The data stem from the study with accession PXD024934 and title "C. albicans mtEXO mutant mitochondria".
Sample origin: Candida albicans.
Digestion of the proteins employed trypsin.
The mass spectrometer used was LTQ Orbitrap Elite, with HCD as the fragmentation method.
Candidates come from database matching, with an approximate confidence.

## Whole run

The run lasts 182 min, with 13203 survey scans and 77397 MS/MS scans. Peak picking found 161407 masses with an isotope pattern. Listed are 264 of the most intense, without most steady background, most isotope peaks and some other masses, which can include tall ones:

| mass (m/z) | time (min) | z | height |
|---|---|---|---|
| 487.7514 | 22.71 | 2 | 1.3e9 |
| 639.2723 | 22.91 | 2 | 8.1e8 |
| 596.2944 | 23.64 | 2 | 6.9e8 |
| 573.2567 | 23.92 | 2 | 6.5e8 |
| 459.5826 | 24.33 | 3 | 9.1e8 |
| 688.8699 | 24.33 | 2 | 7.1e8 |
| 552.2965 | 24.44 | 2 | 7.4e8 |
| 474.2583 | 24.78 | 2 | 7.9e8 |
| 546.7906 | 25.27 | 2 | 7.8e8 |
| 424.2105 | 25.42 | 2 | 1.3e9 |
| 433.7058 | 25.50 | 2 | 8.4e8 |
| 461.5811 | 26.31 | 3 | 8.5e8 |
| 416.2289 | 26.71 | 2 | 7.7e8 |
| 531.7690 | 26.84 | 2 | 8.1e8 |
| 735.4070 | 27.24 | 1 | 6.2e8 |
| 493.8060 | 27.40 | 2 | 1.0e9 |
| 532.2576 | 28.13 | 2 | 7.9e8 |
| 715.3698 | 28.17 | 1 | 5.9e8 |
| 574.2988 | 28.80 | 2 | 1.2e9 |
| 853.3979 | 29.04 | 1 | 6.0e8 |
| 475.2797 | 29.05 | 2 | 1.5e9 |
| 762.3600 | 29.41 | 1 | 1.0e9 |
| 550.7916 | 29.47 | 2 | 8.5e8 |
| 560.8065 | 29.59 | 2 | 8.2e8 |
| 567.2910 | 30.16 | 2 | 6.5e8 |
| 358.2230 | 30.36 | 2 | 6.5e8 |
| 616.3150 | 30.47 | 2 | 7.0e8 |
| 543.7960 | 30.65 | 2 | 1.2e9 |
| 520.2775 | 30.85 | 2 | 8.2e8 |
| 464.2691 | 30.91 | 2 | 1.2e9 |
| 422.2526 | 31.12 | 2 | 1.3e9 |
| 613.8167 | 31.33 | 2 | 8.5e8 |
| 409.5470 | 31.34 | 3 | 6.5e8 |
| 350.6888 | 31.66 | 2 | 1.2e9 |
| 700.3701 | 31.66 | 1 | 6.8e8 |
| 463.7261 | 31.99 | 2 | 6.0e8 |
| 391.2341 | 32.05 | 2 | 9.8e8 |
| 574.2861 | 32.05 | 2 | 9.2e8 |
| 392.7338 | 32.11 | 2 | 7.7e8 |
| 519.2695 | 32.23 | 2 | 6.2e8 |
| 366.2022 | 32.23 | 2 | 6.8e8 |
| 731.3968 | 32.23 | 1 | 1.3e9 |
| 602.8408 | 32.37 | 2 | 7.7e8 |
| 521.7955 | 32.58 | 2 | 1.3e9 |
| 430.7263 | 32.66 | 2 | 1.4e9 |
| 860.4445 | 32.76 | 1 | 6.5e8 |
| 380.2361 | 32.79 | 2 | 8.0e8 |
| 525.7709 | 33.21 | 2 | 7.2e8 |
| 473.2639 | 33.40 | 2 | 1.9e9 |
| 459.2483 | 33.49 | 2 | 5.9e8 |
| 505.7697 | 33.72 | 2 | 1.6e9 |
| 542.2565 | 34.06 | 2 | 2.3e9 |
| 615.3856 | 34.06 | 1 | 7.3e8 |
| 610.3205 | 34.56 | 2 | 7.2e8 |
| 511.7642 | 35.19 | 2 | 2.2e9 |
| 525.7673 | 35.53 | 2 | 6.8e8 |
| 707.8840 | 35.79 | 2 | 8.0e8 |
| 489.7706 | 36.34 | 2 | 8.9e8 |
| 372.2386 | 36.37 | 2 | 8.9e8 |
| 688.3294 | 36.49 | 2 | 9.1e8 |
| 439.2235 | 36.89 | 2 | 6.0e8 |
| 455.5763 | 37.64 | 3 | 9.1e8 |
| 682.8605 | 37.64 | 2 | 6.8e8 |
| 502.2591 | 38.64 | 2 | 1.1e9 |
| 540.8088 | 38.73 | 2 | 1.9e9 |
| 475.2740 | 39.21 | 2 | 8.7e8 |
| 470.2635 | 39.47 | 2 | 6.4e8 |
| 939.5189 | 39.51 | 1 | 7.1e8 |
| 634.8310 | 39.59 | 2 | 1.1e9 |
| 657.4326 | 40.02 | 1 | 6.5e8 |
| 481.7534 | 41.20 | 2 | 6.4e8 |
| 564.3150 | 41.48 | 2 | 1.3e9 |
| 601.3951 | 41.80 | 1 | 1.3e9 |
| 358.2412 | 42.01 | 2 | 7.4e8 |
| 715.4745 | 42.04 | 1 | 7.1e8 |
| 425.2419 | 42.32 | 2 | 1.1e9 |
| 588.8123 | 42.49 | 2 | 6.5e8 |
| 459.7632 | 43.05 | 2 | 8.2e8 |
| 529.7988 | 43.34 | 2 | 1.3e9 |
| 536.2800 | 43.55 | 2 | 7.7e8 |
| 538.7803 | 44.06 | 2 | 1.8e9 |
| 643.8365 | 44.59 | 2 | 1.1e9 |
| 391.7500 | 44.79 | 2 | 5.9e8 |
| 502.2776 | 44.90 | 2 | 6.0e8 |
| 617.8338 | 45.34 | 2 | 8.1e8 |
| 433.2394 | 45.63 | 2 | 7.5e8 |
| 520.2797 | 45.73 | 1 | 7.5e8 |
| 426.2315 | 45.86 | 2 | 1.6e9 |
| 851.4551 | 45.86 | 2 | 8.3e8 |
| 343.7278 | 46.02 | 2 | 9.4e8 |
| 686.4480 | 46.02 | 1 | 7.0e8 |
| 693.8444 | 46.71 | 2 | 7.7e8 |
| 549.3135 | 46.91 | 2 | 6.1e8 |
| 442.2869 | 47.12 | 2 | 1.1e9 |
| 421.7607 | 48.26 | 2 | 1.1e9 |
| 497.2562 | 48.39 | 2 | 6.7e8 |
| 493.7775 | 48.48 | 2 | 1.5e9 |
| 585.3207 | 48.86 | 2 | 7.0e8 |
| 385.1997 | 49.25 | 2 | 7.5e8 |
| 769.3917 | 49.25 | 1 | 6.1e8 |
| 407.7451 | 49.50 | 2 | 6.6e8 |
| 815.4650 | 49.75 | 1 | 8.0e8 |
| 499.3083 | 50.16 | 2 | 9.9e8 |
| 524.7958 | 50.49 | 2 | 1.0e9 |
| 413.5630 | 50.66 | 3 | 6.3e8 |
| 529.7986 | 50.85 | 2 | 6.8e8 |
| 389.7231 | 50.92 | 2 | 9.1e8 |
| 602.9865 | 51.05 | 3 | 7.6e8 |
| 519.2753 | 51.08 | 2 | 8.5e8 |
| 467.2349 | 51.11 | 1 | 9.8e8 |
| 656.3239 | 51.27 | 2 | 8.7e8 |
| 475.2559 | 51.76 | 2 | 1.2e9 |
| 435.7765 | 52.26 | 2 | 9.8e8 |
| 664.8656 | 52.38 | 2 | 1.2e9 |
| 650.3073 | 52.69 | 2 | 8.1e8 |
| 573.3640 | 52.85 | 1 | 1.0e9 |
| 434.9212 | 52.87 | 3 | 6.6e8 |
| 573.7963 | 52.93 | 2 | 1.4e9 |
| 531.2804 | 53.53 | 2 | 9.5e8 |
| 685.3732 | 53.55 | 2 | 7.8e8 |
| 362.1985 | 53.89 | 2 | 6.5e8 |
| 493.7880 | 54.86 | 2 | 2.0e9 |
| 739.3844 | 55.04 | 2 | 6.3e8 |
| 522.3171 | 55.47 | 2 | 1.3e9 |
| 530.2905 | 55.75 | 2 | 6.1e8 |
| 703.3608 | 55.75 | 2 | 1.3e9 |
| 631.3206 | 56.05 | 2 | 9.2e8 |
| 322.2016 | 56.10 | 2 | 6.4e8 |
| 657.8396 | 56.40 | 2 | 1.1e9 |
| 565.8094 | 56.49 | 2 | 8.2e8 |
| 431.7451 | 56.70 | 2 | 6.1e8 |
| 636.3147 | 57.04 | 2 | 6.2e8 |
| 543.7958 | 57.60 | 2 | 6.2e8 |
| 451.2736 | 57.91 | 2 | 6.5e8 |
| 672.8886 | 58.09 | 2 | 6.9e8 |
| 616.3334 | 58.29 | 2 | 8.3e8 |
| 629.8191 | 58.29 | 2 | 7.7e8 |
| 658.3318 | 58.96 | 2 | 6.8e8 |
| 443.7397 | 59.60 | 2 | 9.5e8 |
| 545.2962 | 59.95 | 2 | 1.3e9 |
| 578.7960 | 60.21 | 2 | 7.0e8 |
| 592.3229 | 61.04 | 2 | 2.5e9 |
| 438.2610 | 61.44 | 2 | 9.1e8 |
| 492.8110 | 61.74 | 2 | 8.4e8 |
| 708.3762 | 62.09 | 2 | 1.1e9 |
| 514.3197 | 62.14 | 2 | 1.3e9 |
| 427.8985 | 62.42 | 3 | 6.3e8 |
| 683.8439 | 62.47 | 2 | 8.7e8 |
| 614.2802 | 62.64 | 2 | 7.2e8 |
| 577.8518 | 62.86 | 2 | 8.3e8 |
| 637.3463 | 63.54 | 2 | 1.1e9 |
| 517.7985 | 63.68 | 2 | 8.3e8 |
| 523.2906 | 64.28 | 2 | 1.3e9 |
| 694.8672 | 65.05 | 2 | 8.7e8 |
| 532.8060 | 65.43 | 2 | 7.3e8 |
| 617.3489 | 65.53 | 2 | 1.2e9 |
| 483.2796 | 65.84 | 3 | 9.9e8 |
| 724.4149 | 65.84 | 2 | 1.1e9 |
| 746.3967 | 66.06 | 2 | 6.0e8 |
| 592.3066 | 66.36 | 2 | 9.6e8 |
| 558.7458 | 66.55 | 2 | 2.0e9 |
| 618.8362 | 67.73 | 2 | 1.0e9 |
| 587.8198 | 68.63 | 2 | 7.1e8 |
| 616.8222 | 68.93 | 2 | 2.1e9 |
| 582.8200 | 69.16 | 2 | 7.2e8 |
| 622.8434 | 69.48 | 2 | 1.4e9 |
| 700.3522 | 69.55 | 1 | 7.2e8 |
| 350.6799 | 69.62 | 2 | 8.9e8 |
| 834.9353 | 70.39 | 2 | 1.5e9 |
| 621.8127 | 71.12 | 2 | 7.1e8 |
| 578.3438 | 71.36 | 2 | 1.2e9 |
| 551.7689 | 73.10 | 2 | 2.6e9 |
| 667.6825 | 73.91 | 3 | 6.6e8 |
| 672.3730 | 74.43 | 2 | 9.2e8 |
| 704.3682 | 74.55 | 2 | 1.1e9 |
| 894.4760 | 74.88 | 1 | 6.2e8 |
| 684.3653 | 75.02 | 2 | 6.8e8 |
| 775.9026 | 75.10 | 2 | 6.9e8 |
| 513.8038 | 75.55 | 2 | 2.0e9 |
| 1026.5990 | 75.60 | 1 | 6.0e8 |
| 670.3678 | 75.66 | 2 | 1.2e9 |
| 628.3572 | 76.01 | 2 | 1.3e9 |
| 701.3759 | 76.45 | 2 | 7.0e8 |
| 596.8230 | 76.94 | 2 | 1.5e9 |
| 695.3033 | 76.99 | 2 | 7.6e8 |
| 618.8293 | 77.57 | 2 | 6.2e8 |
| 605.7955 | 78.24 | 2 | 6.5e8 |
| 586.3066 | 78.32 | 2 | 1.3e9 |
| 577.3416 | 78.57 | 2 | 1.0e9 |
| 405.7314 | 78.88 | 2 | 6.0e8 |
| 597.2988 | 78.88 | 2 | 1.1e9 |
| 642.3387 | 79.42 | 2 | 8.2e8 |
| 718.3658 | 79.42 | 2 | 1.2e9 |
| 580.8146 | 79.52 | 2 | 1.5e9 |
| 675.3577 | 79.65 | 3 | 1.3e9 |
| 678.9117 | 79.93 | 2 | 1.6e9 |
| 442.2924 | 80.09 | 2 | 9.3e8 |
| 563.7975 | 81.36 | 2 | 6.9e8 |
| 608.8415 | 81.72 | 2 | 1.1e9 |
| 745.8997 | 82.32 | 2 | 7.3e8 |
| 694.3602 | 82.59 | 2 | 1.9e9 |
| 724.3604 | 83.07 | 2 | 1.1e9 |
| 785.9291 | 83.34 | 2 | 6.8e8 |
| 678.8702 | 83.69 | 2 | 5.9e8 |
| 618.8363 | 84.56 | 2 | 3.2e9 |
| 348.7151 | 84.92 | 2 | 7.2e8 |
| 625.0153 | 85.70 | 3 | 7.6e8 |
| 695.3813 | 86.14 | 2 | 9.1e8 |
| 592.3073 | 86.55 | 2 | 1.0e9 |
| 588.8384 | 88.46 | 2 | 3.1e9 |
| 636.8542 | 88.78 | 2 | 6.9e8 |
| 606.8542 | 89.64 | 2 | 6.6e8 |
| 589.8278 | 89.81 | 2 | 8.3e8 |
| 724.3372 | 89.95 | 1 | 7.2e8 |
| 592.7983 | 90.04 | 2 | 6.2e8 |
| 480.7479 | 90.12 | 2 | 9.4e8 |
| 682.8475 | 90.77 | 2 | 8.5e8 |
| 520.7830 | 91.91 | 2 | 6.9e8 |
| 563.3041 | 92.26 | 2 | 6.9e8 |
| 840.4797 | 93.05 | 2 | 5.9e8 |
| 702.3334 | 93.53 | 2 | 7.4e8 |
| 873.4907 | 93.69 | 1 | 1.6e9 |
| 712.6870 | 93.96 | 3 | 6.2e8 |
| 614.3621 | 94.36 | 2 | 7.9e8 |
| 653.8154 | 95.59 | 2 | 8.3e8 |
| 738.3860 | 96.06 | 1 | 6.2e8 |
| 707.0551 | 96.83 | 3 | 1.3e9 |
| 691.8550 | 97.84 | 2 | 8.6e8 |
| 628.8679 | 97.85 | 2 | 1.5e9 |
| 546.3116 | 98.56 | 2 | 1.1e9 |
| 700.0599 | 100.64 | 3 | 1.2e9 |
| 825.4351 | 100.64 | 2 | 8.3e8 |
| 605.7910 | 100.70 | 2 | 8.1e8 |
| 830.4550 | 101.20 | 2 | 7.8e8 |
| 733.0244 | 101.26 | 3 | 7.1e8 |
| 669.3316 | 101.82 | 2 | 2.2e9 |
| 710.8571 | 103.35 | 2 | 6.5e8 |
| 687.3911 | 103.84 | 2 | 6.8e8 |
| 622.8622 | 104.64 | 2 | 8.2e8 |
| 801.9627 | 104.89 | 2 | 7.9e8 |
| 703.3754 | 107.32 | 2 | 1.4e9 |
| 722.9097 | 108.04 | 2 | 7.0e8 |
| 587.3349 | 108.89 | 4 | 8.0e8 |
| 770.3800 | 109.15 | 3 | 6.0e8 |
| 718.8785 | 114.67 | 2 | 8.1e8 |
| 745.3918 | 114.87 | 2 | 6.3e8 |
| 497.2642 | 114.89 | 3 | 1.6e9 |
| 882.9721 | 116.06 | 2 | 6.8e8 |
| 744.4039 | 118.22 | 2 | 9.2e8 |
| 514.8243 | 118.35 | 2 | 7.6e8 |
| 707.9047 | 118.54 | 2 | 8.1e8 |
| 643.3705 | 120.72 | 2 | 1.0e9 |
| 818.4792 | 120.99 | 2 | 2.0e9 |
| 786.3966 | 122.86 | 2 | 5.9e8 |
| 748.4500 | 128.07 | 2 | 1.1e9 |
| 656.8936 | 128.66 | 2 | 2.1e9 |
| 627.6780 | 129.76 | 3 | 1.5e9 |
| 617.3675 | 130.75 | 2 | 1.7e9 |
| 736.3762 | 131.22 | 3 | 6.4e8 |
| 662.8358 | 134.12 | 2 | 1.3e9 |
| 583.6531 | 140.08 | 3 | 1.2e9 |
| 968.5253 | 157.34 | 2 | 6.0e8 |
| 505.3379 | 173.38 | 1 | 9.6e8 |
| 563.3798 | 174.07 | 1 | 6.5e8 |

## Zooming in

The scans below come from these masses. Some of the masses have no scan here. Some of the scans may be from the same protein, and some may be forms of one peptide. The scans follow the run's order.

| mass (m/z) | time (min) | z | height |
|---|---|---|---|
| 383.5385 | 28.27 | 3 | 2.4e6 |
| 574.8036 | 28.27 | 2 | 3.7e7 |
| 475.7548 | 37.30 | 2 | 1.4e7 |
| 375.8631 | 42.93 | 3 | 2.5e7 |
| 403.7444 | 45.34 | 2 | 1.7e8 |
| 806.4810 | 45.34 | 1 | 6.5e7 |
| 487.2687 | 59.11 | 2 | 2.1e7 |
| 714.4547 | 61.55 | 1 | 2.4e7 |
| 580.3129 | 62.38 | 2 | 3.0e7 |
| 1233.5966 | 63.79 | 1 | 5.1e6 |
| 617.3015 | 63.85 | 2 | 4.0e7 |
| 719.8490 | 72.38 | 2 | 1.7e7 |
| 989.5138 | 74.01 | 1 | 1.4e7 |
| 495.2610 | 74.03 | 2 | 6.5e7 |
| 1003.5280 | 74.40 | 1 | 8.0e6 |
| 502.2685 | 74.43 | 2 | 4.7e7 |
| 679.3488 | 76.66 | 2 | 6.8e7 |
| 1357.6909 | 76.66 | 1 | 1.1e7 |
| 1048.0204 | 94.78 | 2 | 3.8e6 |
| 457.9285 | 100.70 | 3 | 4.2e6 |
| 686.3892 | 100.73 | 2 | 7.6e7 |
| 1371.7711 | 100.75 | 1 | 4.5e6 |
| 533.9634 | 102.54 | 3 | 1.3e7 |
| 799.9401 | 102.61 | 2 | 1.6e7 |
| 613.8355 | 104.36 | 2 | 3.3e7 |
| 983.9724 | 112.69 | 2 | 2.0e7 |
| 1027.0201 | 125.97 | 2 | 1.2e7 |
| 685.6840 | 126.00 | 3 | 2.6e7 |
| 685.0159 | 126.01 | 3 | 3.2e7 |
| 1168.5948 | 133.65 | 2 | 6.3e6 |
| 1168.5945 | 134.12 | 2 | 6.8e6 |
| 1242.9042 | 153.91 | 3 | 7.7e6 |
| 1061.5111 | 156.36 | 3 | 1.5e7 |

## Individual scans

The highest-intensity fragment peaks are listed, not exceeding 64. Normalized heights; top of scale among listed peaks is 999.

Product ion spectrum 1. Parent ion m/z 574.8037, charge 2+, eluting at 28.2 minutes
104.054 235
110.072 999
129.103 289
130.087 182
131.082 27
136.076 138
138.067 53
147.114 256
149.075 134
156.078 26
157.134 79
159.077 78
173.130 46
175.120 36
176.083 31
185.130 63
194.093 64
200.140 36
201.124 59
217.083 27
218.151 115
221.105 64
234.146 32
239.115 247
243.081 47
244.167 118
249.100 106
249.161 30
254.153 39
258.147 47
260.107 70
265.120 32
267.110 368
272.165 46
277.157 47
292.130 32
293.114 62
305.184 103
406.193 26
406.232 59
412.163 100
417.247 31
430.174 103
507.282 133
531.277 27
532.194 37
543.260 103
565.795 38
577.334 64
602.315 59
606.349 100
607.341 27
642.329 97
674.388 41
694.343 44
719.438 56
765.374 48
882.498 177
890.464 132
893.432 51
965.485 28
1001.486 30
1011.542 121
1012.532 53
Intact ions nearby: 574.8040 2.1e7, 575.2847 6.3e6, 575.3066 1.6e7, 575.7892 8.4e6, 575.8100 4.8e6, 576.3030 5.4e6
Explained peaks: 147.114 [y_1 +K], 218.151 [y_2 +A], 305.184 [y_3 +S], 406.232 [y_4 +T], 507.282 [y_5 +T], 606.349 [y_6 +V], 719.438 [y_7 +I], 882.498 [y_8 +Y], 1011.542 [y_9 +E], 267.110 [b_2 +HE], 430.174 [b_3 +Y], 543.260 [b_4 +I], 642.329 [b_5 +V], 129.103 [y_1-H2O], 130.087 [y_1-NH3], 200.140 [y_2-H2O], 201.124 [y_2-NH3], 249.100 [b_2-H2O], 412.163 [b_3-H2O], 239.115 [a_2], 565.795 [precursor-H2O(2+)], 131.082 [int. SA-CO], 159.077 [int. SA], 249.161 [int. YI-CO], 265.120 [int. EY-CO], 277.157 [int. YI], 293.114 [int. EY], 110.072 [H immonium], 136.076 [Y immonium]
Peptide call: HEYIVTTSAK
Reliability: very strong

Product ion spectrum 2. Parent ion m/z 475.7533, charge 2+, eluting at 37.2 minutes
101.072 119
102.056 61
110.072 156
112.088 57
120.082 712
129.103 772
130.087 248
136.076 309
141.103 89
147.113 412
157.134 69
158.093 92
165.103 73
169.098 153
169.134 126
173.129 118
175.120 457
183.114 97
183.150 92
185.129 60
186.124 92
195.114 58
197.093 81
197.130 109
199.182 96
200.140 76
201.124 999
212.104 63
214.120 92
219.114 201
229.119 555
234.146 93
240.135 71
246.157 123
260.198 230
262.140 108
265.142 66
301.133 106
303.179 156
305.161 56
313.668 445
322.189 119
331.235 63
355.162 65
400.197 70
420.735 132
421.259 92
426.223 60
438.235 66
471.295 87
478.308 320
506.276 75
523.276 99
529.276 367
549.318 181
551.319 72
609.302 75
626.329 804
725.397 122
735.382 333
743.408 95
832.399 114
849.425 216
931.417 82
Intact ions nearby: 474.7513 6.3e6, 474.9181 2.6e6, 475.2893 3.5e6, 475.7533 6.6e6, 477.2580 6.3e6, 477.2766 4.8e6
Explained peaks: 175.120 [y_1 +R], 322.189 [y_2 +F], 421.259 [y_3 +V], 549.318 [y_4 +Q], 735.382 [y_6 +GE], 849.425 [y_7 +N], 214.120 [b_2 +VN], 158.093 [y_1-NH3], 305.161 [y_2-NH3], 832.399 [y_7-NH3], 197.093 [b_2-NH3], 609.302 [b_6-H2O], 186.124 [a_2], 101.072 [Q immonium], 102.056 [E immonium], 112.088 [R-NH3 immonium], 120.082 [F immonium]
Peptide call: VNGEQVFR selected as M+2
Reliability: very strong

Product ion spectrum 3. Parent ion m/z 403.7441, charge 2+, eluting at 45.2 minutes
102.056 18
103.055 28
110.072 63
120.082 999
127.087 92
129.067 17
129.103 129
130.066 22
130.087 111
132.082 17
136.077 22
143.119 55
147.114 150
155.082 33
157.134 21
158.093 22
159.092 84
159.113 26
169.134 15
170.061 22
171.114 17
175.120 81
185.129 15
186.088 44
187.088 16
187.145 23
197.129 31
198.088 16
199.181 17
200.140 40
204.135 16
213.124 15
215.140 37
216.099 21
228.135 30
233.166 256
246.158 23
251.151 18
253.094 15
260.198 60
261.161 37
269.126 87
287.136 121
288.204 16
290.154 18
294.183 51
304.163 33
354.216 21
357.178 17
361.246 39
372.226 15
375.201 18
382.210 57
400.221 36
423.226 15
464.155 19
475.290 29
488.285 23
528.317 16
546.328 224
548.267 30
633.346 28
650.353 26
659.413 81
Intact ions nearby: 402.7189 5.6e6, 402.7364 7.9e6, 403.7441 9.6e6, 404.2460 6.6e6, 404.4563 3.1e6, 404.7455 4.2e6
Explained peaks: 147.114 [y_1 +K], 260.198 [y_2 +I], 361.246 [y_3 +T], 475.290 [y_4 +N], 546.328 [y_5 +A], 659.413 [y_6 +L], 261.161 [b_2 +FL], 129.103 [y_1-H2O], 130.087 [y_1-NH3], 528.317 [y_5-H2O], 233.166 [a_2], 157.134 [int. LA-CO], 158.093 [int. AN-CO], 185.129 [int. LA], 186.088 [int. AN], 187.145 [int. TI-CO], 197.129 [int. TI-H2O], 198.088 [int. NT-H2O], 215.140 [int. TI], 216.099 [int. NT], 269.126 [int. ANT-H2O], 287.136 [int. ANT], 400.221 [int. LANT], 120.082 [F immonium]
Peptide call: FLANTIK
Reliability: very strong

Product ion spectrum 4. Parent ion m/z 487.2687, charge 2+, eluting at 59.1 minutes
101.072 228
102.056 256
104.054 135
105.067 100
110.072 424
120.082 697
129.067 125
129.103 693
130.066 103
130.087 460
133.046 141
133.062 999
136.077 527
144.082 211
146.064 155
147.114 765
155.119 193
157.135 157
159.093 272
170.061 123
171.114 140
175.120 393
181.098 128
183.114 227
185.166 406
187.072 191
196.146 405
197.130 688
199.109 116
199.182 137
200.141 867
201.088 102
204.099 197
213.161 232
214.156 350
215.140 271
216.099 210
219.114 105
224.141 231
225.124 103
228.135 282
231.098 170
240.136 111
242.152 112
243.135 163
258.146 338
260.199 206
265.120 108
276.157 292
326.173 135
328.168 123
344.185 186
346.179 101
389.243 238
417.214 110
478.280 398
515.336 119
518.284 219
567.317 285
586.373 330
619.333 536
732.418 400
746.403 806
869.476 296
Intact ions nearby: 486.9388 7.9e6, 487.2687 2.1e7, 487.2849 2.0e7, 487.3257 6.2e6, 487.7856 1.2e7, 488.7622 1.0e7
Explained peaks: 175.120 [y_1 +R], 515.336 [y_4 +NLI], 586.373 [y_5 +A], 746.403 [y_6 +C(+57.02)], 228.135 [b_2 +NL], 200.141 [a_2], 133.046 [C(cam) immonium]
Peptide call: NLC(+57.02)ANLIR
Reliability: strong
Probable co-eluting peptide: QLLTEIEK/2 at m/z 487.29, with 147.114 [y_1], 242.152 [b_2], 276.157 [y_2], 389.243 [y_3], 518.284 [y_4], 619.333 [y_5], 732.418 [y_6]

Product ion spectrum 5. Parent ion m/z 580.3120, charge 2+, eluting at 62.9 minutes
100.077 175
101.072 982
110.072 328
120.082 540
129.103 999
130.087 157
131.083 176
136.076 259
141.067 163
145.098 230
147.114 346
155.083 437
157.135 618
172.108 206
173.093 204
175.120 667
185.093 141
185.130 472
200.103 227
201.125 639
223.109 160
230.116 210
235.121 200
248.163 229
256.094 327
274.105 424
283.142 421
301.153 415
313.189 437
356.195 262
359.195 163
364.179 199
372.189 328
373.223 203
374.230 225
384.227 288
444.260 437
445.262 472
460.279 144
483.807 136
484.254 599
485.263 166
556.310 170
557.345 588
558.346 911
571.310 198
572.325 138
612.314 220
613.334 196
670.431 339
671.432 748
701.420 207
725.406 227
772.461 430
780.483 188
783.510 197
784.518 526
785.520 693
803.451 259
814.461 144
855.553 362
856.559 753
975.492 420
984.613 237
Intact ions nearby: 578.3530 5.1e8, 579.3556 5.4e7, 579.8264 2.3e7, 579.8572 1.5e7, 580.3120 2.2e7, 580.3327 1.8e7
Explained peaks: 175.120 [y_1 +R], 484.254 [y_4 +PPD], 612.314 [y_5 +Q], 975.492 [y_8 +SYL], 185.130 [b_2 +AL], 157.135 [a_2], 571.310 [precursor-H2O(2+)], 101.072 [Q immonium], 136.076 [Y immonium]
Peptide call: ALSYLQPPDR
Reliability: very strong

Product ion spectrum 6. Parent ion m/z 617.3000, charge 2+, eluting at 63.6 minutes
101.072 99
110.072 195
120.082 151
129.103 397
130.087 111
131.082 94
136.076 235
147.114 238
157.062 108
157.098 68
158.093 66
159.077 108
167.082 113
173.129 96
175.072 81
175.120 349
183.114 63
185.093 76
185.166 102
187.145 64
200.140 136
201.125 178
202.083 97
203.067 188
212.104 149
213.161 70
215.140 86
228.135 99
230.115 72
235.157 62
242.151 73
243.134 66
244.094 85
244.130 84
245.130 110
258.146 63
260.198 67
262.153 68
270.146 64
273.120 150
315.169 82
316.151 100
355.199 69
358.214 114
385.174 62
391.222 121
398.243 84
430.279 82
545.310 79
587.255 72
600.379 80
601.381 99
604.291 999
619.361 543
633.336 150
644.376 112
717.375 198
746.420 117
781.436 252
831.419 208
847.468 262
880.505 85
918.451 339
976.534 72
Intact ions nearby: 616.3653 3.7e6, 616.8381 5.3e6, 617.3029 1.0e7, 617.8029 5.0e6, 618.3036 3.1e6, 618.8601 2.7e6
Explained peaks: 175.120 [y_1 +R], 262.153 [y_2 +S], 604.291 [y_5 +PNM], 717.375 [y_6 +L], 831.419 [y_7 +N], 918.451 [y_8 +S], 203.067 [b_2 +SD], 316.151 [b_3 +L], 158.093 [y_1-NH3], 385.174 [b_4-H2O], 175.072 [a_2], 315.169 [int. LSN]
Peptide call: SDLSNLPNMSR
Reliability: very strong

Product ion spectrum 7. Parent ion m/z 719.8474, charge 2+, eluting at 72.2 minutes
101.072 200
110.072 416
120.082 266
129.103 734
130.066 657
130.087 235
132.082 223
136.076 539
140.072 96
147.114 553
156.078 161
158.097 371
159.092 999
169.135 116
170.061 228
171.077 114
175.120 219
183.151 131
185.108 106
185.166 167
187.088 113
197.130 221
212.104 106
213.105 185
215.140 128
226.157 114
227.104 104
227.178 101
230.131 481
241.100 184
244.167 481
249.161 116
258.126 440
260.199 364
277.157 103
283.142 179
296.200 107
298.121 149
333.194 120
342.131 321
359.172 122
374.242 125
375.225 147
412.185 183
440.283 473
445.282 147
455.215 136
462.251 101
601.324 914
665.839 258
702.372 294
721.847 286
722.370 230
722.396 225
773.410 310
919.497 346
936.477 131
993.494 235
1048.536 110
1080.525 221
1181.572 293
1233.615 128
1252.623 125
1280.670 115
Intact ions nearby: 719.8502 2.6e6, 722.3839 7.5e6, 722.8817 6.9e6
Explained peaks: 147.114 [y_1 +K], 260.199 [y_2 +L], 375.225 [y_3 +D], 601.324 [y_5 +PE], 702.372 [y_6 +T], 773.410 [y_7 +A], 936.477 [y_8 +Y], 993.494 [y_9 +G], 1080.525 [y_10 +S], 1181.572 [y_11 +T], 1252.623 [y_12 +A], 258.126 [b_2 +WA], 359.172 [b_3 +T], 129.103 [y_1-H2O], 130.087 [y_1-NH3], 230.131 [a_2], 342.131 [int. PED], 455.215 [int. PEDL], 136.076 [Y immonium], 159.092 [W immonium]
Peptide call: WATSGYATPEDLK
Reliability: very strong

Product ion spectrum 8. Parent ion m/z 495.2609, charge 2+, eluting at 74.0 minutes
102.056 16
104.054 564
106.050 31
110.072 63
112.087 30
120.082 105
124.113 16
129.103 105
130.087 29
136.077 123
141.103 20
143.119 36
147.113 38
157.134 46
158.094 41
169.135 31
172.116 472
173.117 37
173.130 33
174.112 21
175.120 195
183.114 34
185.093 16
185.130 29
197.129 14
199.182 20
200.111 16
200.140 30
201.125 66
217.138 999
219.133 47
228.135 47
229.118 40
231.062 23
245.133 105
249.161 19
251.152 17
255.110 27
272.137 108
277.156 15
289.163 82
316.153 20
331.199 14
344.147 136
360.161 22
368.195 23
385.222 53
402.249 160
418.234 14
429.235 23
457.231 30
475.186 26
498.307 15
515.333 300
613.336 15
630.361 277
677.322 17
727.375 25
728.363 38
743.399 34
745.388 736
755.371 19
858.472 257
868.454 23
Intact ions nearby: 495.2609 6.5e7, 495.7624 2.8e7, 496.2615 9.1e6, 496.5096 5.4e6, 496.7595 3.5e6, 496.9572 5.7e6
Explained peaks: 175.120 [y_1 +R], 289.163 [y_2 +N], 402.249 [y_3 +I], 515.333 [y_4 +I], 630.361 [y_5 +D], 745.388 [y_6 +D], 858.472 [y_7 +L], 245.133 [b_2 +ML], 360.161 [b_3 +D], 475.186 [b_4 +D], 158.094 [y_1-NH3], 272.137 [y_2-NH3], 385.222 [y_3-NH3], 498.307 [y_4-NH3], 613.336 [y_5-NH3], 727.375 [y_6-H2O], 728.363 [y_6-NH3], 217.138 [a_2], 200.140 [int. IN-CO], 201.125 [int. LD-CO], 228.135 [int. IN], 229.118 [int. LD], 231.062 [int. DD], 344.147 [int. LDD], 457.231 [int. LDDI], 104.054 [M immonium], 112.087 [R-NH3 immonium]
Peptide call: MLDDIINR
Reliability: very strong

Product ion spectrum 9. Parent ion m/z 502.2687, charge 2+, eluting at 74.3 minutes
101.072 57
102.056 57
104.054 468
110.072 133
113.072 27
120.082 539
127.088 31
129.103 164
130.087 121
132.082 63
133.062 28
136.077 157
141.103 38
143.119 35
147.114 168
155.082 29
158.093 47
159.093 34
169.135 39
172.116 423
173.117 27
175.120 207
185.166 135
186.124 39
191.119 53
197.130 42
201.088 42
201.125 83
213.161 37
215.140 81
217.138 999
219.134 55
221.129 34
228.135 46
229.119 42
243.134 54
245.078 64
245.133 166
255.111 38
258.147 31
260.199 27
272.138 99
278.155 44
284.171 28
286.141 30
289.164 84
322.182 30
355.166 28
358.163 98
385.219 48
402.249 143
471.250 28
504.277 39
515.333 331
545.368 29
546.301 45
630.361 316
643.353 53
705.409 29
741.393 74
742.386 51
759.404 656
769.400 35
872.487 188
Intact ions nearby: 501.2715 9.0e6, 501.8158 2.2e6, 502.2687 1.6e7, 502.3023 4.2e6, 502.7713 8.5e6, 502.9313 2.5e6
Explained peaks: 175.120 [y_1 +R], 289.164 [y_2 +N], 402.249 [y_3 +I], 515.333 [y_4 +I], 630.361 [y_5 +D], 759.404 [y_6 +E], 872.487 [y_7 +L], 245.133 [b_2 +ML], 158.093 [y_1-NH3], 272.138 [y_2-NH3], 385.219 [y_3-NH3], 741.393 [y_6-H2O], 217.138 [a_2], 201.125 [int. DI-CO], 215.140 [int. LE-CO], 228.135 [int. IN], 229.119 [int. DI], 243.134 [int. LE], 245.078 [int. ED], 358.163 [int. LED], 471.250 [int. LEDI], 102.056 [E immonium], 104.054 [M immonium]
Peptide call: MLEDIINR
Reliability: very strong

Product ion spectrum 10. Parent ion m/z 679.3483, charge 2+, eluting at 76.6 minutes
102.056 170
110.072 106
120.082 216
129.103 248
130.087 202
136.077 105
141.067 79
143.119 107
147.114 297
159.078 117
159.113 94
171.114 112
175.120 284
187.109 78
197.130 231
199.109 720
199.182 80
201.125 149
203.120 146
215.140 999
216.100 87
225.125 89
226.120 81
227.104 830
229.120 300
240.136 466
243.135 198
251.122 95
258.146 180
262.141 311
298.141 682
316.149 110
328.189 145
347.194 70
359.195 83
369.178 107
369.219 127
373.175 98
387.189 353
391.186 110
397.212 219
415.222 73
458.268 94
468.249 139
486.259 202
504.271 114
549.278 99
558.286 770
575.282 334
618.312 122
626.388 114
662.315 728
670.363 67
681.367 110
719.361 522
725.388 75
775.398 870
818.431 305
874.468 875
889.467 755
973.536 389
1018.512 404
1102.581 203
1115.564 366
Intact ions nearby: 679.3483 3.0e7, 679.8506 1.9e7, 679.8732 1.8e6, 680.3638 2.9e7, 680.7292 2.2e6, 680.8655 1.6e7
Explained peaks: 147.114 [y_1 +K], 262.141 [y_2 +D], 391.186 [y_3 +E], 504.271 [y_4 +L], 618.312 [y_5 +N], 719.361 [y_6 +T], 818.431 [y_7 +V], 889.467 [y_8 +A], 1018.512 [y_9 +E], 1115.564 [y_10 +P], 558.286 [y_10(2+)], 243.135 [b_2 +EL], 129.103 [y_1-H2O], 130.087 [y_1-NH3], 373.175 [y_3-H2O], 486.259 [y_4-H2O], 549.278 [y_10-H2O(2+)], 225.125 [b_2-H2O], 102.056 [a_1], 215.140 [a_2], 298.141 [int. PEA], 397.212 [int. PEAV]
Peptide call: ELPEAVTNLEDK
Reliability: very strong

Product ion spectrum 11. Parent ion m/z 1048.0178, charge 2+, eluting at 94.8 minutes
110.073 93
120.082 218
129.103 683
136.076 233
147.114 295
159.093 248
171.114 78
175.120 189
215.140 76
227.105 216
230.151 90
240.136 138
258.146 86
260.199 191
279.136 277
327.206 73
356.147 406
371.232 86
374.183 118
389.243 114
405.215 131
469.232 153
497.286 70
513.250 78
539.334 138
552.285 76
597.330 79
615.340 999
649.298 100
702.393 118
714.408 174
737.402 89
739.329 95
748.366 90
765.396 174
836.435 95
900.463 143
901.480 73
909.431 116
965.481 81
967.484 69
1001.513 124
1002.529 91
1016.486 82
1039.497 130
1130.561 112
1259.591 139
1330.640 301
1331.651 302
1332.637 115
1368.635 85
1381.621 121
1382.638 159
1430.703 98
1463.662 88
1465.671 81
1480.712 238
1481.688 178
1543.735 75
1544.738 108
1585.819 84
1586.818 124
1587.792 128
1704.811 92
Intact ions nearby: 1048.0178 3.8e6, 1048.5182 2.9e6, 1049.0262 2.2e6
Explained peaks: 147.114 [y_1 +K], 260.199 [y_2 +I], 389.243 [y_3 +E], 615.340 [y_5 +PE], 714.408 [y_6 +V], 900.463 [y_8 +GE], 1001.513 [y_9 +T], 1130.561 [y_10 +E], 1259.591 [y_11 +E], 1330.640 [y_12 +A], 1543.735 [y_14 +NV], 258.146 [b_2 +KE], 405.215 [b_3 +F], 552.285 [b_4 +F], 765.396 [b_6 +NV], 836.435 [b_7 +A], 965.481 [b_8 +E], 1381.621 [b_12], 1480.712 [b_13 +V], 129.103 [y_1-H2O], 371.232 [y_3-H2O], 597.330 [y_5-H2O], 240.136 [b_2-H2O], 649.298 [b_5-NH3], 748.366 [b_6-NH3], 1463.662 [b_13-NH3], 909.431 [b_16-H2O(2+)], 230.151 [a_2], 737.402 [a_6], 1039.497 [precursor-NH3(2+)], 171.114 [int. VA], 227.105 [int. PE], 356.147 [int. PEE], 469.232 [int. PEEI], 120.082 [F immonium], 1331.651 [y_12 isotope], 1544.738 [y_14 isotope]
Peptide call: KEFFNVAEETGEVPEEIK
Reliability: very strong

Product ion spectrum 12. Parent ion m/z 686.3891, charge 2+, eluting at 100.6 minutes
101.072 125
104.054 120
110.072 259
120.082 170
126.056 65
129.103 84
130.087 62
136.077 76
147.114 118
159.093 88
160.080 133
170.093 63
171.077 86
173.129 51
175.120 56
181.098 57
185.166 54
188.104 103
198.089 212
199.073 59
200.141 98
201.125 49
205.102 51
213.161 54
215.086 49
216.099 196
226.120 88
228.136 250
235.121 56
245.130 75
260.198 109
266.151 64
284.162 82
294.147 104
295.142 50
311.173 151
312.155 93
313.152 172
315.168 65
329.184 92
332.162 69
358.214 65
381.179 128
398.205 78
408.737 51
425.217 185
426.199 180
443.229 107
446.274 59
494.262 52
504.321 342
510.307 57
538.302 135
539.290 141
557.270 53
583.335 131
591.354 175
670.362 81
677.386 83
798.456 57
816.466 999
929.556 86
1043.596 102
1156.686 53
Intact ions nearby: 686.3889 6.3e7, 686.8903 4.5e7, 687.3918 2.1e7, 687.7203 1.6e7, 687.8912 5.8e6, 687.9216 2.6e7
Explained peaks: 147.114 [y_1 +K], 260.198 [y_2 +L], 504.321 [y_4 +PF], 591.354 [y_5 +S], 816.466 [y_7 +PQ], 408.737 [y_7(2+)], 929.556 [y_8 +I], 1043.596 [y_9 +N], 1156.686 [y_10 +I], 216.099 [b_2 +QS], 329.184 [b_3 +I], 443.229 [b_4 +N], 129.103 [y_1-H2O], 130.087 [y_1-NH3], 798.456 [y_7-H2O], 198.089 [b_2-H2O], 199.073 [b_2-NH3], 311.173 [b_3-H2O], 312.155 [b_3-NH3], 425.217 [b_4-H2O], 426.199 [b_4-NH3], 538.302 [b_5-H2O], 539.290 [b_5-NH3], 101.072 [a_1], 188.104 [a_2], 677.386 [precursor-H2O(2+)], 173.129 [int. SI-CO], 200.141 [int. IN-CO], 201.125 [int. SI], 226.120 [int. PQ], 228.136 [int. IN], 245.130 [int. PF], 295.142 [int. PQS-H2O], 313.152 [int. PQS], 315.168 [int. SIN], 332.162 [int. SPF], 358.214 [int. PFL], 670.362 [int. PQSPFL], 120.082 [F immonium]
Peptide call: QSINIPQSPFLK
Reliability: very strong

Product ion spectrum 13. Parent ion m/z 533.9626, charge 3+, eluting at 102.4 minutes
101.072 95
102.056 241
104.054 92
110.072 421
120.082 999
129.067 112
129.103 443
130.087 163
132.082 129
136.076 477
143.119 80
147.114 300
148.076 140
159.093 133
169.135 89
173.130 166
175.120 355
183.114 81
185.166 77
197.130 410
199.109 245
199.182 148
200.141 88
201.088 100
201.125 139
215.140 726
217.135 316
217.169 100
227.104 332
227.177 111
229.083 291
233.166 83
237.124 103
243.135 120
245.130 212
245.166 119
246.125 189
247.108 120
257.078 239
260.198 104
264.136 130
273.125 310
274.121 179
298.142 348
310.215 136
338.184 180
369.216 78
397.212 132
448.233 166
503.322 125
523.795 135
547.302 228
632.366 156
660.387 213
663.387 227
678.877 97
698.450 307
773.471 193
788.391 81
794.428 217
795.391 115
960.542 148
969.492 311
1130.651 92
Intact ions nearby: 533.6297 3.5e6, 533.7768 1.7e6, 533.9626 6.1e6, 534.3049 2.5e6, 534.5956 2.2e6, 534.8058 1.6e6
Explained peaks: 147.114 [y_1 +K], 260.198 [y_2 +L], 503.322 [y_4 +DK], 632.366 [y_5 +E], 960.542 [y_8 +TNL], 1130.651 [y_10 +AV], 678.877 [y_12(2+) +PE], 243.135 [b_2 +EL], 129.103 [y_1-H2O], 130.087 [y_1-NH3], 102.056 [a_1], 215.140 [a_2]
Peptide call: ELPEAVTNLEDKLK selected as M+1
Reliability: strong

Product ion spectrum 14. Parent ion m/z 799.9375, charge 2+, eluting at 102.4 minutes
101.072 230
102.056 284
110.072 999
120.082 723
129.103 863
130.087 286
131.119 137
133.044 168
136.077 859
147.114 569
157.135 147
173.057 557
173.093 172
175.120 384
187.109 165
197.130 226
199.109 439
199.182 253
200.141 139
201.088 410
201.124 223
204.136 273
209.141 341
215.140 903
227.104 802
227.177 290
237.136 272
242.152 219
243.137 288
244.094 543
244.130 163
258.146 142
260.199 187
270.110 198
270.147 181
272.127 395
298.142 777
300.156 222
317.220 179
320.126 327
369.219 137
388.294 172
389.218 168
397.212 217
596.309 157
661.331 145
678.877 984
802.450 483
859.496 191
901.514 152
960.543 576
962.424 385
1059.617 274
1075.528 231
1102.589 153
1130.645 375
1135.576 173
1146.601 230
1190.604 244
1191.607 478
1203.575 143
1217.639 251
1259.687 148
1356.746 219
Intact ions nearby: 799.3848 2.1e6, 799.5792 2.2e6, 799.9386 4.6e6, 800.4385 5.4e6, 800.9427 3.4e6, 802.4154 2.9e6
Compared with scan 10, this peptide measures about 241.18 Da heavier. Recurring here: scan 10's b_2 and y_1. Shifted by that mass: that scan's y_5 to 859.496 (y_7 here), y_6 to 960.543 (y_8 here), y_7 to 1059.617 (y_9 here), y_8 to 1130.645 (y_10 here), y_9 to 1259.687 (y_11 here).
Explained peaks: 147.114 [y_1 +K], 260.199 [y_2 +L], 388.294 [y_3 +K], 859.496 [y_7], 960.543 [y_8 +T], 1059.617 [y_9 +V], 1130.645 [y_10 +A], 1259.687 [y_11 +E], 1356.746 [y_12 +P], 678.877 [y_12(2+)], 243.137 [b_2 +EL], 129.103 [y_1-H2O], 130.087 [y_1-NH3], 102.056 [a_1], 215.140 [a_2], 298.142 [int. PEA], 300.156 [int. EAV], 397.212 [int. PEAV]
Peptide call: ELPEAVTNLEDKLK
Reliability: very strong

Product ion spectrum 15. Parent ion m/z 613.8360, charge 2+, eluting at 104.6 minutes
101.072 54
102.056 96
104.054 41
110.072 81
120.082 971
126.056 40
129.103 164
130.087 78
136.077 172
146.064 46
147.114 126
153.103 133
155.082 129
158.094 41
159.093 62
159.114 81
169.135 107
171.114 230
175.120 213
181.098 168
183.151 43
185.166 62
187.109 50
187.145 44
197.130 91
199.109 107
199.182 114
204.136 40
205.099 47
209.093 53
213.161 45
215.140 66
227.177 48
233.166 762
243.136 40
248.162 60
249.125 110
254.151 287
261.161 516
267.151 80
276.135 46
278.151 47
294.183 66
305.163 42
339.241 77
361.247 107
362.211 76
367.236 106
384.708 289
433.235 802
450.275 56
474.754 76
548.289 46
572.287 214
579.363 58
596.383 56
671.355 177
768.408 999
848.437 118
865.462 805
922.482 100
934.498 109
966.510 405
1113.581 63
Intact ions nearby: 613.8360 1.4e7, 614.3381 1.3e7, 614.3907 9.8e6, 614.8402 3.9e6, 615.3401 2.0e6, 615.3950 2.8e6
Explained peaks: 175.120 [y_1 +R], 572.287 [y_4 +SYF], 671.355 [y_5 +V], 768.408 [y_6 +P], 384.708 [y_6(2+)], 865.462 [y_7 +P], 433.235 [y_7(2+)], 966.510 [y_8 +T], 1113.581 [y_9 +F], 261.161 [b_2 +IF], 362.211 [b_3 +T], 158.094 [y_1-NH3], 305.163 [y_2-NH3], 848.437 [y_7-NH3], 474.754 [y_8-H2O(2+)], 548.289 [y_9-H2O(2+)], 233.166 [a_2], 159.114 [int. VS-CO], 169.135 [int. PV-CO], 171.114 [int. TP-CO], 181.098 [int. TP-H2O], 187.109 [int. VS], 197.130 [int. PV], 199.109 [int. TP], 249.125 [int. FT], 294.183 [int. PPV], 120.082 [F immonium], 136.077 [Y immonium]
Peptide call: IFTPPVSYFR
Reliability: very strong

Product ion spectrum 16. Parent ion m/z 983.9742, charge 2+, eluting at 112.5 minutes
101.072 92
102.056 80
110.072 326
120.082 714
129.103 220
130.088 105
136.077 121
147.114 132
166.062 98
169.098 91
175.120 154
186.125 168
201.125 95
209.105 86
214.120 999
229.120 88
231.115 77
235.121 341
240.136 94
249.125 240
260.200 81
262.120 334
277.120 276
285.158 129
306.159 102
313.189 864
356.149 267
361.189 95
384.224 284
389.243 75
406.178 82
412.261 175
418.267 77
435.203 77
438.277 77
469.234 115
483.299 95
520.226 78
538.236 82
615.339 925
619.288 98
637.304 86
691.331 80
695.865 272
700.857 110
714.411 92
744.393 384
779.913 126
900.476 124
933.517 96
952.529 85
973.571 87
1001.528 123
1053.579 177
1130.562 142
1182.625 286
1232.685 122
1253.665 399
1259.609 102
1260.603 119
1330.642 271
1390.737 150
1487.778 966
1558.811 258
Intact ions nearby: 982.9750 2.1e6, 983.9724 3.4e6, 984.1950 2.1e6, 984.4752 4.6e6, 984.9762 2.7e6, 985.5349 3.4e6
Against scan 11, the neutral mass is about 128.09 Da lighter. Recurring here: scan 11's y_3, y_5, y_6, y_8, y_9, y_10, y_11 and y_12. Shifted by that mass: scan 11's b_3 to 277.120 (b_2 here), b_6 to 637.304 (b_5 here).
Explained peaks: 147.114 [y_1 +K], 260.200 [y_2 +I], 389.243 [y_3 +E], 615.339 [y_5 +PE], 714.411 [y_6 +V], 900.476 [y_8 +GE], 1001.528 [y_9 +T], 1130.562 [y_10 +E], 1259.609 [y_11 +E], 1330.642 [y_12 +A], 277.120 [b_2 +EF], 538.236 [b_4 +FN], 637.304 [b_5 +V], 129.103 [y_1-H2O], 130.088 [y_1-NH3], 406.178 [b_3-H2O], 520.226 [b_4-H2O], 619.288 [b_5-H2O], 102.056 [a_1], 249.125 [a_2], 285.158 [int. NVA], 356.149 [int. PEE], 361.189 [int. FNV], 469.234 [int. PEEI], 120.082 [F immonium], 1260.603 [y_11 isotope]
Peptide call: EFFNVAEETGEVPEEIK
Reliability: very strong

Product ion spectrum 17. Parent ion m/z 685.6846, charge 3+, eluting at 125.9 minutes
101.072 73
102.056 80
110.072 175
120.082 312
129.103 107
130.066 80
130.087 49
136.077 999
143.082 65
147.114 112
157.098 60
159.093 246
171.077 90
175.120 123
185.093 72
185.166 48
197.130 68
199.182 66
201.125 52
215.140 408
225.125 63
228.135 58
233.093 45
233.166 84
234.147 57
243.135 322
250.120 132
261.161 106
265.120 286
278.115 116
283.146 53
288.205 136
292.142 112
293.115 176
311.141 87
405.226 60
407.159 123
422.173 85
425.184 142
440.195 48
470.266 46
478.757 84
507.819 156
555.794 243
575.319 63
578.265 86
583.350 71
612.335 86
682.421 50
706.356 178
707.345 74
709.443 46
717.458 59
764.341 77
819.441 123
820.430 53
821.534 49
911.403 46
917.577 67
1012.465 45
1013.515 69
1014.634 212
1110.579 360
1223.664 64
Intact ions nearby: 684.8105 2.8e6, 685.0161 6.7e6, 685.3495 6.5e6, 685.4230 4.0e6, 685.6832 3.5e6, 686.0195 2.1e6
Explained peaks: 175.120 [y_1 +R], 288.205 [y_2 +I], 575.319 [y_5 +SAE], 706.356 [y_6 +M], 819.441 [y_7 +I], 478.757 [y_8(2+) +H], 1110.579 [y_10 +PG], 555.794 [y_10(2+)], 1223.664 [y_11 +L], 612.335 [y_11(2+)], 293.115 [b_2 +YE], 407.159 [b_3 +N], 265.120 [a_2], 215.140 [int. EI-CO], 225.125 [int. EI-H2O], 233.166 [int. FI-CO], 243.135 [int. EI], 250.120 [int. NY-CO], 261.161 [int. FI], 278.115 [int. NY], 283.146 [int. YF-CO], 292.142 [int. PGH], 311.141 [int. YF], 405.226 [int. LPGH], 425.184 [int. NYF], 102.056 [E immonium], 110.072 [H immonium], 120.082 [F immonium], 136.077 [Y immonium]
Peptide call: YENYFILPGHIMSAEIR selected as M+2
Reliability: very strong

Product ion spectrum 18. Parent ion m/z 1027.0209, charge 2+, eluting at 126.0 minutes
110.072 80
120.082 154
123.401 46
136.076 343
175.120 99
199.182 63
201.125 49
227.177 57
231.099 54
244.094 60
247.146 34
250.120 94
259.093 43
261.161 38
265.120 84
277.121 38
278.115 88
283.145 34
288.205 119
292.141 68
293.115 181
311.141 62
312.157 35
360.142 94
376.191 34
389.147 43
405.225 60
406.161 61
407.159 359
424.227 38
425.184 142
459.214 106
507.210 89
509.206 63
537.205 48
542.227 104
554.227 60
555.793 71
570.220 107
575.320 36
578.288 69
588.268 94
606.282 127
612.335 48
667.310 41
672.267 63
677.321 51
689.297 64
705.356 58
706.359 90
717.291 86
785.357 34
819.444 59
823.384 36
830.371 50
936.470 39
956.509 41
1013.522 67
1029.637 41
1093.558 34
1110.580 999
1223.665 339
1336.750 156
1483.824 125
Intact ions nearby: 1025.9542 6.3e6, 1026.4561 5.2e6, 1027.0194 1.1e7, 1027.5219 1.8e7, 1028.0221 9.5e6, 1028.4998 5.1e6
Explained peaks: 175.120 [y_1 +R], 288.205 [y_2 +I], 575.320 [y_5 +SAE], 706.359 [y_6 +M], 819.444 [y_7 +I], 956.509 [y_8 +H], 1013.522 [y_9 +G], 1110.580 [y_10 +P], 555.793 [y_10(2+)], 1223.665 [y_11 +L], 612.335 [y_11(2+)], 1336.750 [y_12 +I], 1483.824 [y_13 +F], 293.115 [b_2 +YE], 407.159 [b_3 +N], 570.220 [b_4 +Y], 717.291 [b_5 +F], 830.371 [b_6 +I], 1093.558 [y_10-NH3], 389.147 [b_3-H2O], 265.120 [a_2], 542.227 [a_4], 689.297 [a_5], 199.182 [int. IL-CO], 227.177 [int. IL], 244.094 [int. EN], 250.120 [int. NY-CO], 261.161 [int. FI], 278.115 [int. NY], 283.145 [int. YF-CO], 292.141 [int. PGH], 311.141 [int. YF], 405.225 [int. LPGH], 424.227 [int. YFI], 425.184 [int. NYF], 554.227 [int. ENYF], 110.072 [H immonium], 120.082 [F immonium], 136.076 [Y immonium]
Peptide call: YENYFILPGHIMSAEIR
Reliability: very strong

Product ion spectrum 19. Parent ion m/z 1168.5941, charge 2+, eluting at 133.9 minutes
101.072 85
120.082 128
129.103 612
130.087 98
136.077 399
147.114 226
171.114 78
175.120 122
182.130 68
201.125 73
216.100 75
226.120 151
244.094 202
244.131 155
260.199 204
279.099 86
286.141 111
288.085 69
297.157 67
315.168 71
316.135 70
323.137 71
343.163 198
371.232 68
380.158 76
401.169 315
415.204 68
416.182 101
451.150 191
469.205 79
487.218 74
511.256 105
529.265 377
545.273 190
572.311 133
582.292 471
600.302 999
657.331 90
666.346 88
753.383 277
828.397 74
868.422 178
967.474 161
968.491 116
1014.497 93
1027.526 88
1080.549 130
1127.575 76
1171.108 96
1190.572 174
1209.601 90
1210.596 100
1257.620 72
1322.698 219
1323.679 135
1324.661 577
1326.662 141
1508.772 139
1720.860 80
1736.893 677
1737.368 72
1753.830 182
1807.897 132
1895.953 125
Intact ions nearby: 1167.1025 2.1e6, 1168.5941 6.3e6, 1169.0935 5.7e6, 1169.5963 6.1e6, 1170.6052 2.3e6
Explained peaks: 147.114 [y_1 +K], 260.199 [y_2 +I], 666.346 [y_5 +NYE], 753.383 [y_6 +S], 868.422 [y_7 +D], 967.474 [y_8 +V], 1080.549 [y_9 +L], 1209.601 [y_10 +E], 1322.698 [y_11 +I], 1508.772 [y_13 +SV], 1736.893 [y_15 +PM], 1807.897 [y_16 +A], 171.114 [b_2 +LG], 286.141 [b_3 +D], 401.169 [b_4 +D], 529.265 [b_5 +K], 600.302 [b_6 +A], 828.397 [b_8 +PM], 1014.497 [b_10 +SV], 1127.575 [b_11 +I], 129.103 [y_1-H2O], 130.087 [y_1-NH3], 371.232 [y_3-H2O], 511.256 [b_5-H2O], 582.292 [b_6-H2O], 572.311 [a_6], 244.131 [int. DK], 288.085 [int. GDD], 315.168 [int. DKA], 316.135 [int. PMS], 415.204 [int. PMSV], 416.182 [int. GDDK], 657.331 [int. PMSVIE], 136.077 [Y immonium], 1210.596 [y_10 isotope]
Peptide call: LGDDKAPMSVIELVDSNYEIK
Reliability: very strong

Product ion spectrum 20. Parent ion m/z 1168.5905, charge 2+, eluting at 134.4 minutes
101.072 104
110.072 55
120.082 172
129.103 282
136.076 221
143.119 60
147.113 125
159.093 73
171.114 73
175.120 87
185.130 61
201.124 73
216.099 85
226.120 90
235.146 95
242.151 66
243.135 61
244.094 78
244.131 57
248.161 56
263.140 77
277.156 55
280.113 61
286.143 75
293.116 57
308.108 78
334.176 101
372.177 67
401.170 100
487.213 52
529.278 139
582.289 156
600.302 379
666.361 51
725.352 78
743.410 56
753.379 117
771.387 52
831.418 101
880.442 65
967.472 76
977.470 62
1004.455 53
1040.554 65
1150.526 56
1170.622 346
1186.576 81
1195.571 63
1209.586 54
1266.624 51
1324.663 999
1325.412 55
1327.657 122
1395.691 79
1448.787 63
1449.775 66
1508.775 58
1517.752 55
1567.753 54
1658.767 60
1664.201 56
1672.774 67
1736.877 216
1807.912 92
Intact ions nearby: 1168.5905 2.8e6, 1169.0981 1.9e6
Same precursor as scan 19. Shared peaks include scan 19's b_6, y_1, y_6, y_8, y_10, y_13, y_15 and y_16.
Explained peaks: 147.113 [y_1 +K], 753.379 [y_6], 967.472 [y_8 +VD], 1209.586 [y_10 +EL], 1508.775 [y_13 +SVI], 1736.877 [y_15 +PM], 1807.912 [y_16 +A], 171.114 [b_2 +LG], 286.143 [b_3 +D], 401.170 [b_4 +D], 600.302 [b_6 +KA], 129.103 [y_1-H2O], 582.289 [b_6-H2O], 143.119 [a_2], 136.076 [Y immonium]
Peptide call: LGDDKAPMSVIELVDSNYEIK
Reliability: very strong

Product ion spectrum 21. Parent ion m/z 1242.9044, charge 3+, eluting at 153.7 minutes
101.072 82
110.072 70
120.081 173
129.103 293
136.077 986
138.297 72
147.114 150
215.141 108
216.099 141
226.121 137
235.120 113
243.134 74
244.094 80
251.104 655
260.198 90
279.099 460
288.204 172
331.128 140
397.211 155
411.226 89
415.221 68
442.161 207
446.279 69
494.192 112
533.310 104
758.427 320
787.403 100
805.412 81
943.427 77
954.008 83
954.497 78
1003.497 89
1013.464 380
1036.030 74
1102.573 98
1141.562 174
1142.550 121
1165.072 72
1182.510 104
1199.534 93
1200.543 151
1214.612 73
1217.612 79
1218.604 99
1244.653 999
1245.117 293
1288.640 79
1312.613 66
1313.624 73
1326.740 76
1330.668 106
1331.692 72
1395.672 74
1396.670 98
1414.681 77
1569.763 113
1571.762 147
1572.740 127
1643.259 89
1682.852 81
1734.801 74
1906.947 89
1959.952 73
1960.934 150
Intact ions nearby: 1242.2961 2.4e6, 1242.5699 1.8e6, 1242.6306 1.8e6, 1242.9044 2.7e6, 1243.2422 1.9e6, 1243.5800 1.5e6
Explained peaks: 147.114 [y_1 +K], 260.198 [y_2 +I], 446.279 [y_3 +W], 533.310 [y_4 +S], 758.427 [y_6 +PQ], 1003.497 [y_8 +NM], 1102.573 [y_9 +V], 1217.612 [y_10 +D], 1330.668 [y_11 +L], 954.497 [y_16(2+)], 1036.030 [y_17(2+) +Y], 1165.072 [y_19(2+) +EE], 1214.612 [y_20(2+) +V], 279.099 [b_2 +DY], 442.161 [b_3 +Y], 129.103 [y_1-H2O], 251.104 [a_2], 331.128 [int. SQD], 494.192 [int. YSQD], 101.072 [Q immonium], 110.072 [H immonium], 120.081 [F immonium], 136.077 [Y immonium]
Peptide call: DYYSQDYDTFVEEYPHTQ(+0.98)ILDVNMPQSWIK selected as M+1
Reliability: moderate
Also possible: DYYSQDYDTFVEEYPHTQILDVNMPQSWIK selected as M+2, very weak

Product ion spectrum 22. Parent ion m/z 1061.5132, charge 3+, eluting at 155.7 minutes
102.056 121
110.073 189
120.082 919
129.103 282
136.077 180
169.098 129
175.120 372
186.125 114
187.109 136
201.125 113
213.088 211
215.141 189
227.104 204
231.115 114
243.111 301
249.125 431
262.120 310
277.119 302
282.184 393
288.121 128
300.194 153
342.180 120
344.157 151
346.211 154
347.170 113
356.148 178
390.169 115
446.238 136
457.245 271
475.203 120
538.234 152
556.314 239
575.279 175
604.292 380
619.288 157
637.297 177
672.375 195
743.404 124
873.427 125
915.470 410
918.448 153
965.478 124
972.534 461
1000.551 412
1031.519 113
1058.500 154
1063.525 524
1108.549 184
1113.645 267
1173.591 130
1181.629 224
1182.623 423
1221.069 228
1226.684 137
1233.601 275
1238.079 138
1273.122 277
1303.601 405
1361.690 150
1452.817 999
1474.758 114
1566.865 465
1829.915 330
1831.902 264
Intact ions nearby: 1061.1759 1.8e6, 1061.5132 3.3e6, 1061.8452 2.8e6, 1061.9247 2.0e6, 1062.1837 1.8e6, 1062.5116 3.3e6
Explained peaks: 175.120 [y_1 +R], 604.292 [y_5], 918.448 [y_8 +SNL], 1031.519 [y_9 +L], 1233.601 [y_11 +SD], 1361.690 [y_12 +K], 1474.758 [y_13 +I], 1829.915 [y_16 +PEE], 915.470 [y_16(2+)], 1108.549 [y_20(2+)], 1273.122 [y_23(2+) +AEE], 277.119 [b_2 +EF], 538.234 [b_4 +FN], 637.297 [b_5 +V], 619.288 [b_5-H2O], 102.056 [a_1], 249.125 [a_2], 288.121 [int. ETG], 356.148 [int. PEE], 120.082 [F immonium]
Peptide call: EFFNVAEETGEVPEEIKSDLSNLPNMSR selected as M+1
Reliability: strong

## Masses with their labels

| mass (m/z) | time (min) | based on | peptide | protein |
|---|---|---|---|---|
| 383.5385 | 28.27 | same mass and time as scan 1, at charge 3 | HEYIVTTSAK | MRPL8 |
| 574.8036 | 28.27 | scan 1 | HEYIVTTSAK | MRPL8 |
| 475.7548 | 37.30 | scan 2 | VNGEQVFR selected as M+2 | MRPL8 |
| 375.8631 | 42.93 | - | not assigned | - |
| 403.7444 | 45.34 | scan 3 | FLANTIK | MRPL8 |
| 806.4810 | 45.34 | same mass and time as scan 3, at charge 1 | FLANTIK | MRPL8 |
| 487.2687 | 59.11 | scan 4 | NLC(+57.02)ANLIR | MRPL8 |
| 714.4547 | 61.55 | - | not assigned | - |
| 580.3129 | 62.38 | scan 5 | ALSYLQPPDR | MRPL8 |
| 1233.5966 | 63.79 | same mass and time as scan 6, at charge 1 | SDLSNLPNMSR | MRPL8 |
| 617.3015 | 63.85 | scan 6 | SDLSNLPNMSR | MRPL8 |
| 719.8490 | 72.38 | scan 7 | WATSGYATPEDLK | Mitochondrial ATPase complex subunit ATP10 (Q5A390) |
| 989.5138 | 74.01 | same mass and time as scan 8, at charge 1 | MLDDIINR | a variant or close relative of MRPL8 |
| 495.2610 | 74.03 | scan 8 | MLDDIINR | a variant or close relative of MRPL8 |
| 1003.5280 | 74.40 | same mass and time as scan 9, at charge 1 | MLEDIINR | MRPL8 |
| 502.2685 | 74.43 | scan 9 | MLEDIINR | MRPL8 |
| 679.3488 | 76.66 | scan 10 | ELPEAVTNLEDK | MRPL8 |
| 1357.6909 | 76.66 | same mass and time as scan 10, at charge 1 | ELPEAVTNLEDK | MRPL8 |
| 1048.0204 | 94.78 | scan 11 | KEFFNVAEETGEVPEEIK | MRPL8 |
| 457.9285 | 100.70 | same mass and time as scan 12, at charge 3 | QSINIPQSPFLK | MRPL8 |
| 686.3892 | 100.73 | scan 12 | QSINIPQSPFLK | MRPL8 |
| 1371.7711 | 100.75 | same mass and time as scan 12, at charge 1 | QSINIPQSPFLK | MRPL8 |
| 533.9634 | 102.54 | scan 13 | ELPEAVTNLEDKLK selected as M+1 | MRPL8 |
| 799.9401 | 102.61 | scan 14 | ELPEAVTNLEDKLK | MRPL8 |
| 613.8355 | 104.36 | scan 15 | IFTPPVSYFR | Mitochondrial ATPase complex subunit ATP10 (Q5A390) |
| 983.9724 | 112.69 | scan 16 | EFFNVAEETGEVPEEIK | MRPL8 |
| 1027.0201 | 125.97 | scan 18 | YENYFILPGHIMSAEIR | Mitochondrial ATPase complex subunit ATP10 (Q5A390) |
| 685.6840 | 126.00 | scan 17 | YENYFILPGHIMSAEIR selected as M+2 | Mitochondrial ATPase complex subunit ATP10 (Q5A390) |
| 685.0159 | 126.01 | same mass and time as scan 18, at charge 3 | YENYFILPGHIMSAEIR | Mitochondrial ATPase complex subunit ATP10 (Q5A390) |
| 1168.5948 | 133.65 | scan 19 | LGDDKAPMSVIELVDSNYEIK | MRPL8 |
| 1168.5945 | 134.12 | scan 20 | LGDDKAPMSVIELVDSNYEIK | MRPL8 |
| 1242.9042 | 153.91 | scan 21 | DYYSQDYDTFVEEYPHTQ(+0.98)ILDVNMPQSWIK selected as M+1 (uncertain) | Mitochondrial ATPase complex subunit ATP10 (Q5A390) |
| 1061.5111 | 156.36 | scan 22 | EFFNVAEETGEVPEEIKSDLSNLPNMSR selected as M+1 | MRPL8 |

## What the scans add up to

- Scans 1, 2, 3, 4, 5, 6, 8, 9, 10, 11, 12, 13, 14, 16, 19, 20 and 22: 15 peptides of Mitochondrial 54S ribosomal protein YmL8 (MRPL8, Q59RQ4) or of its close relatives.
- Scans 7, 15, 17, 18 and 21: 4 peptides of Mitochondrial ATPase complex subunit ATP10 (CAALFM_CR08130WA, Q5A390). These scans cover residues 195-204, 259-288, 309-325 and 349-361 of its 376 residues.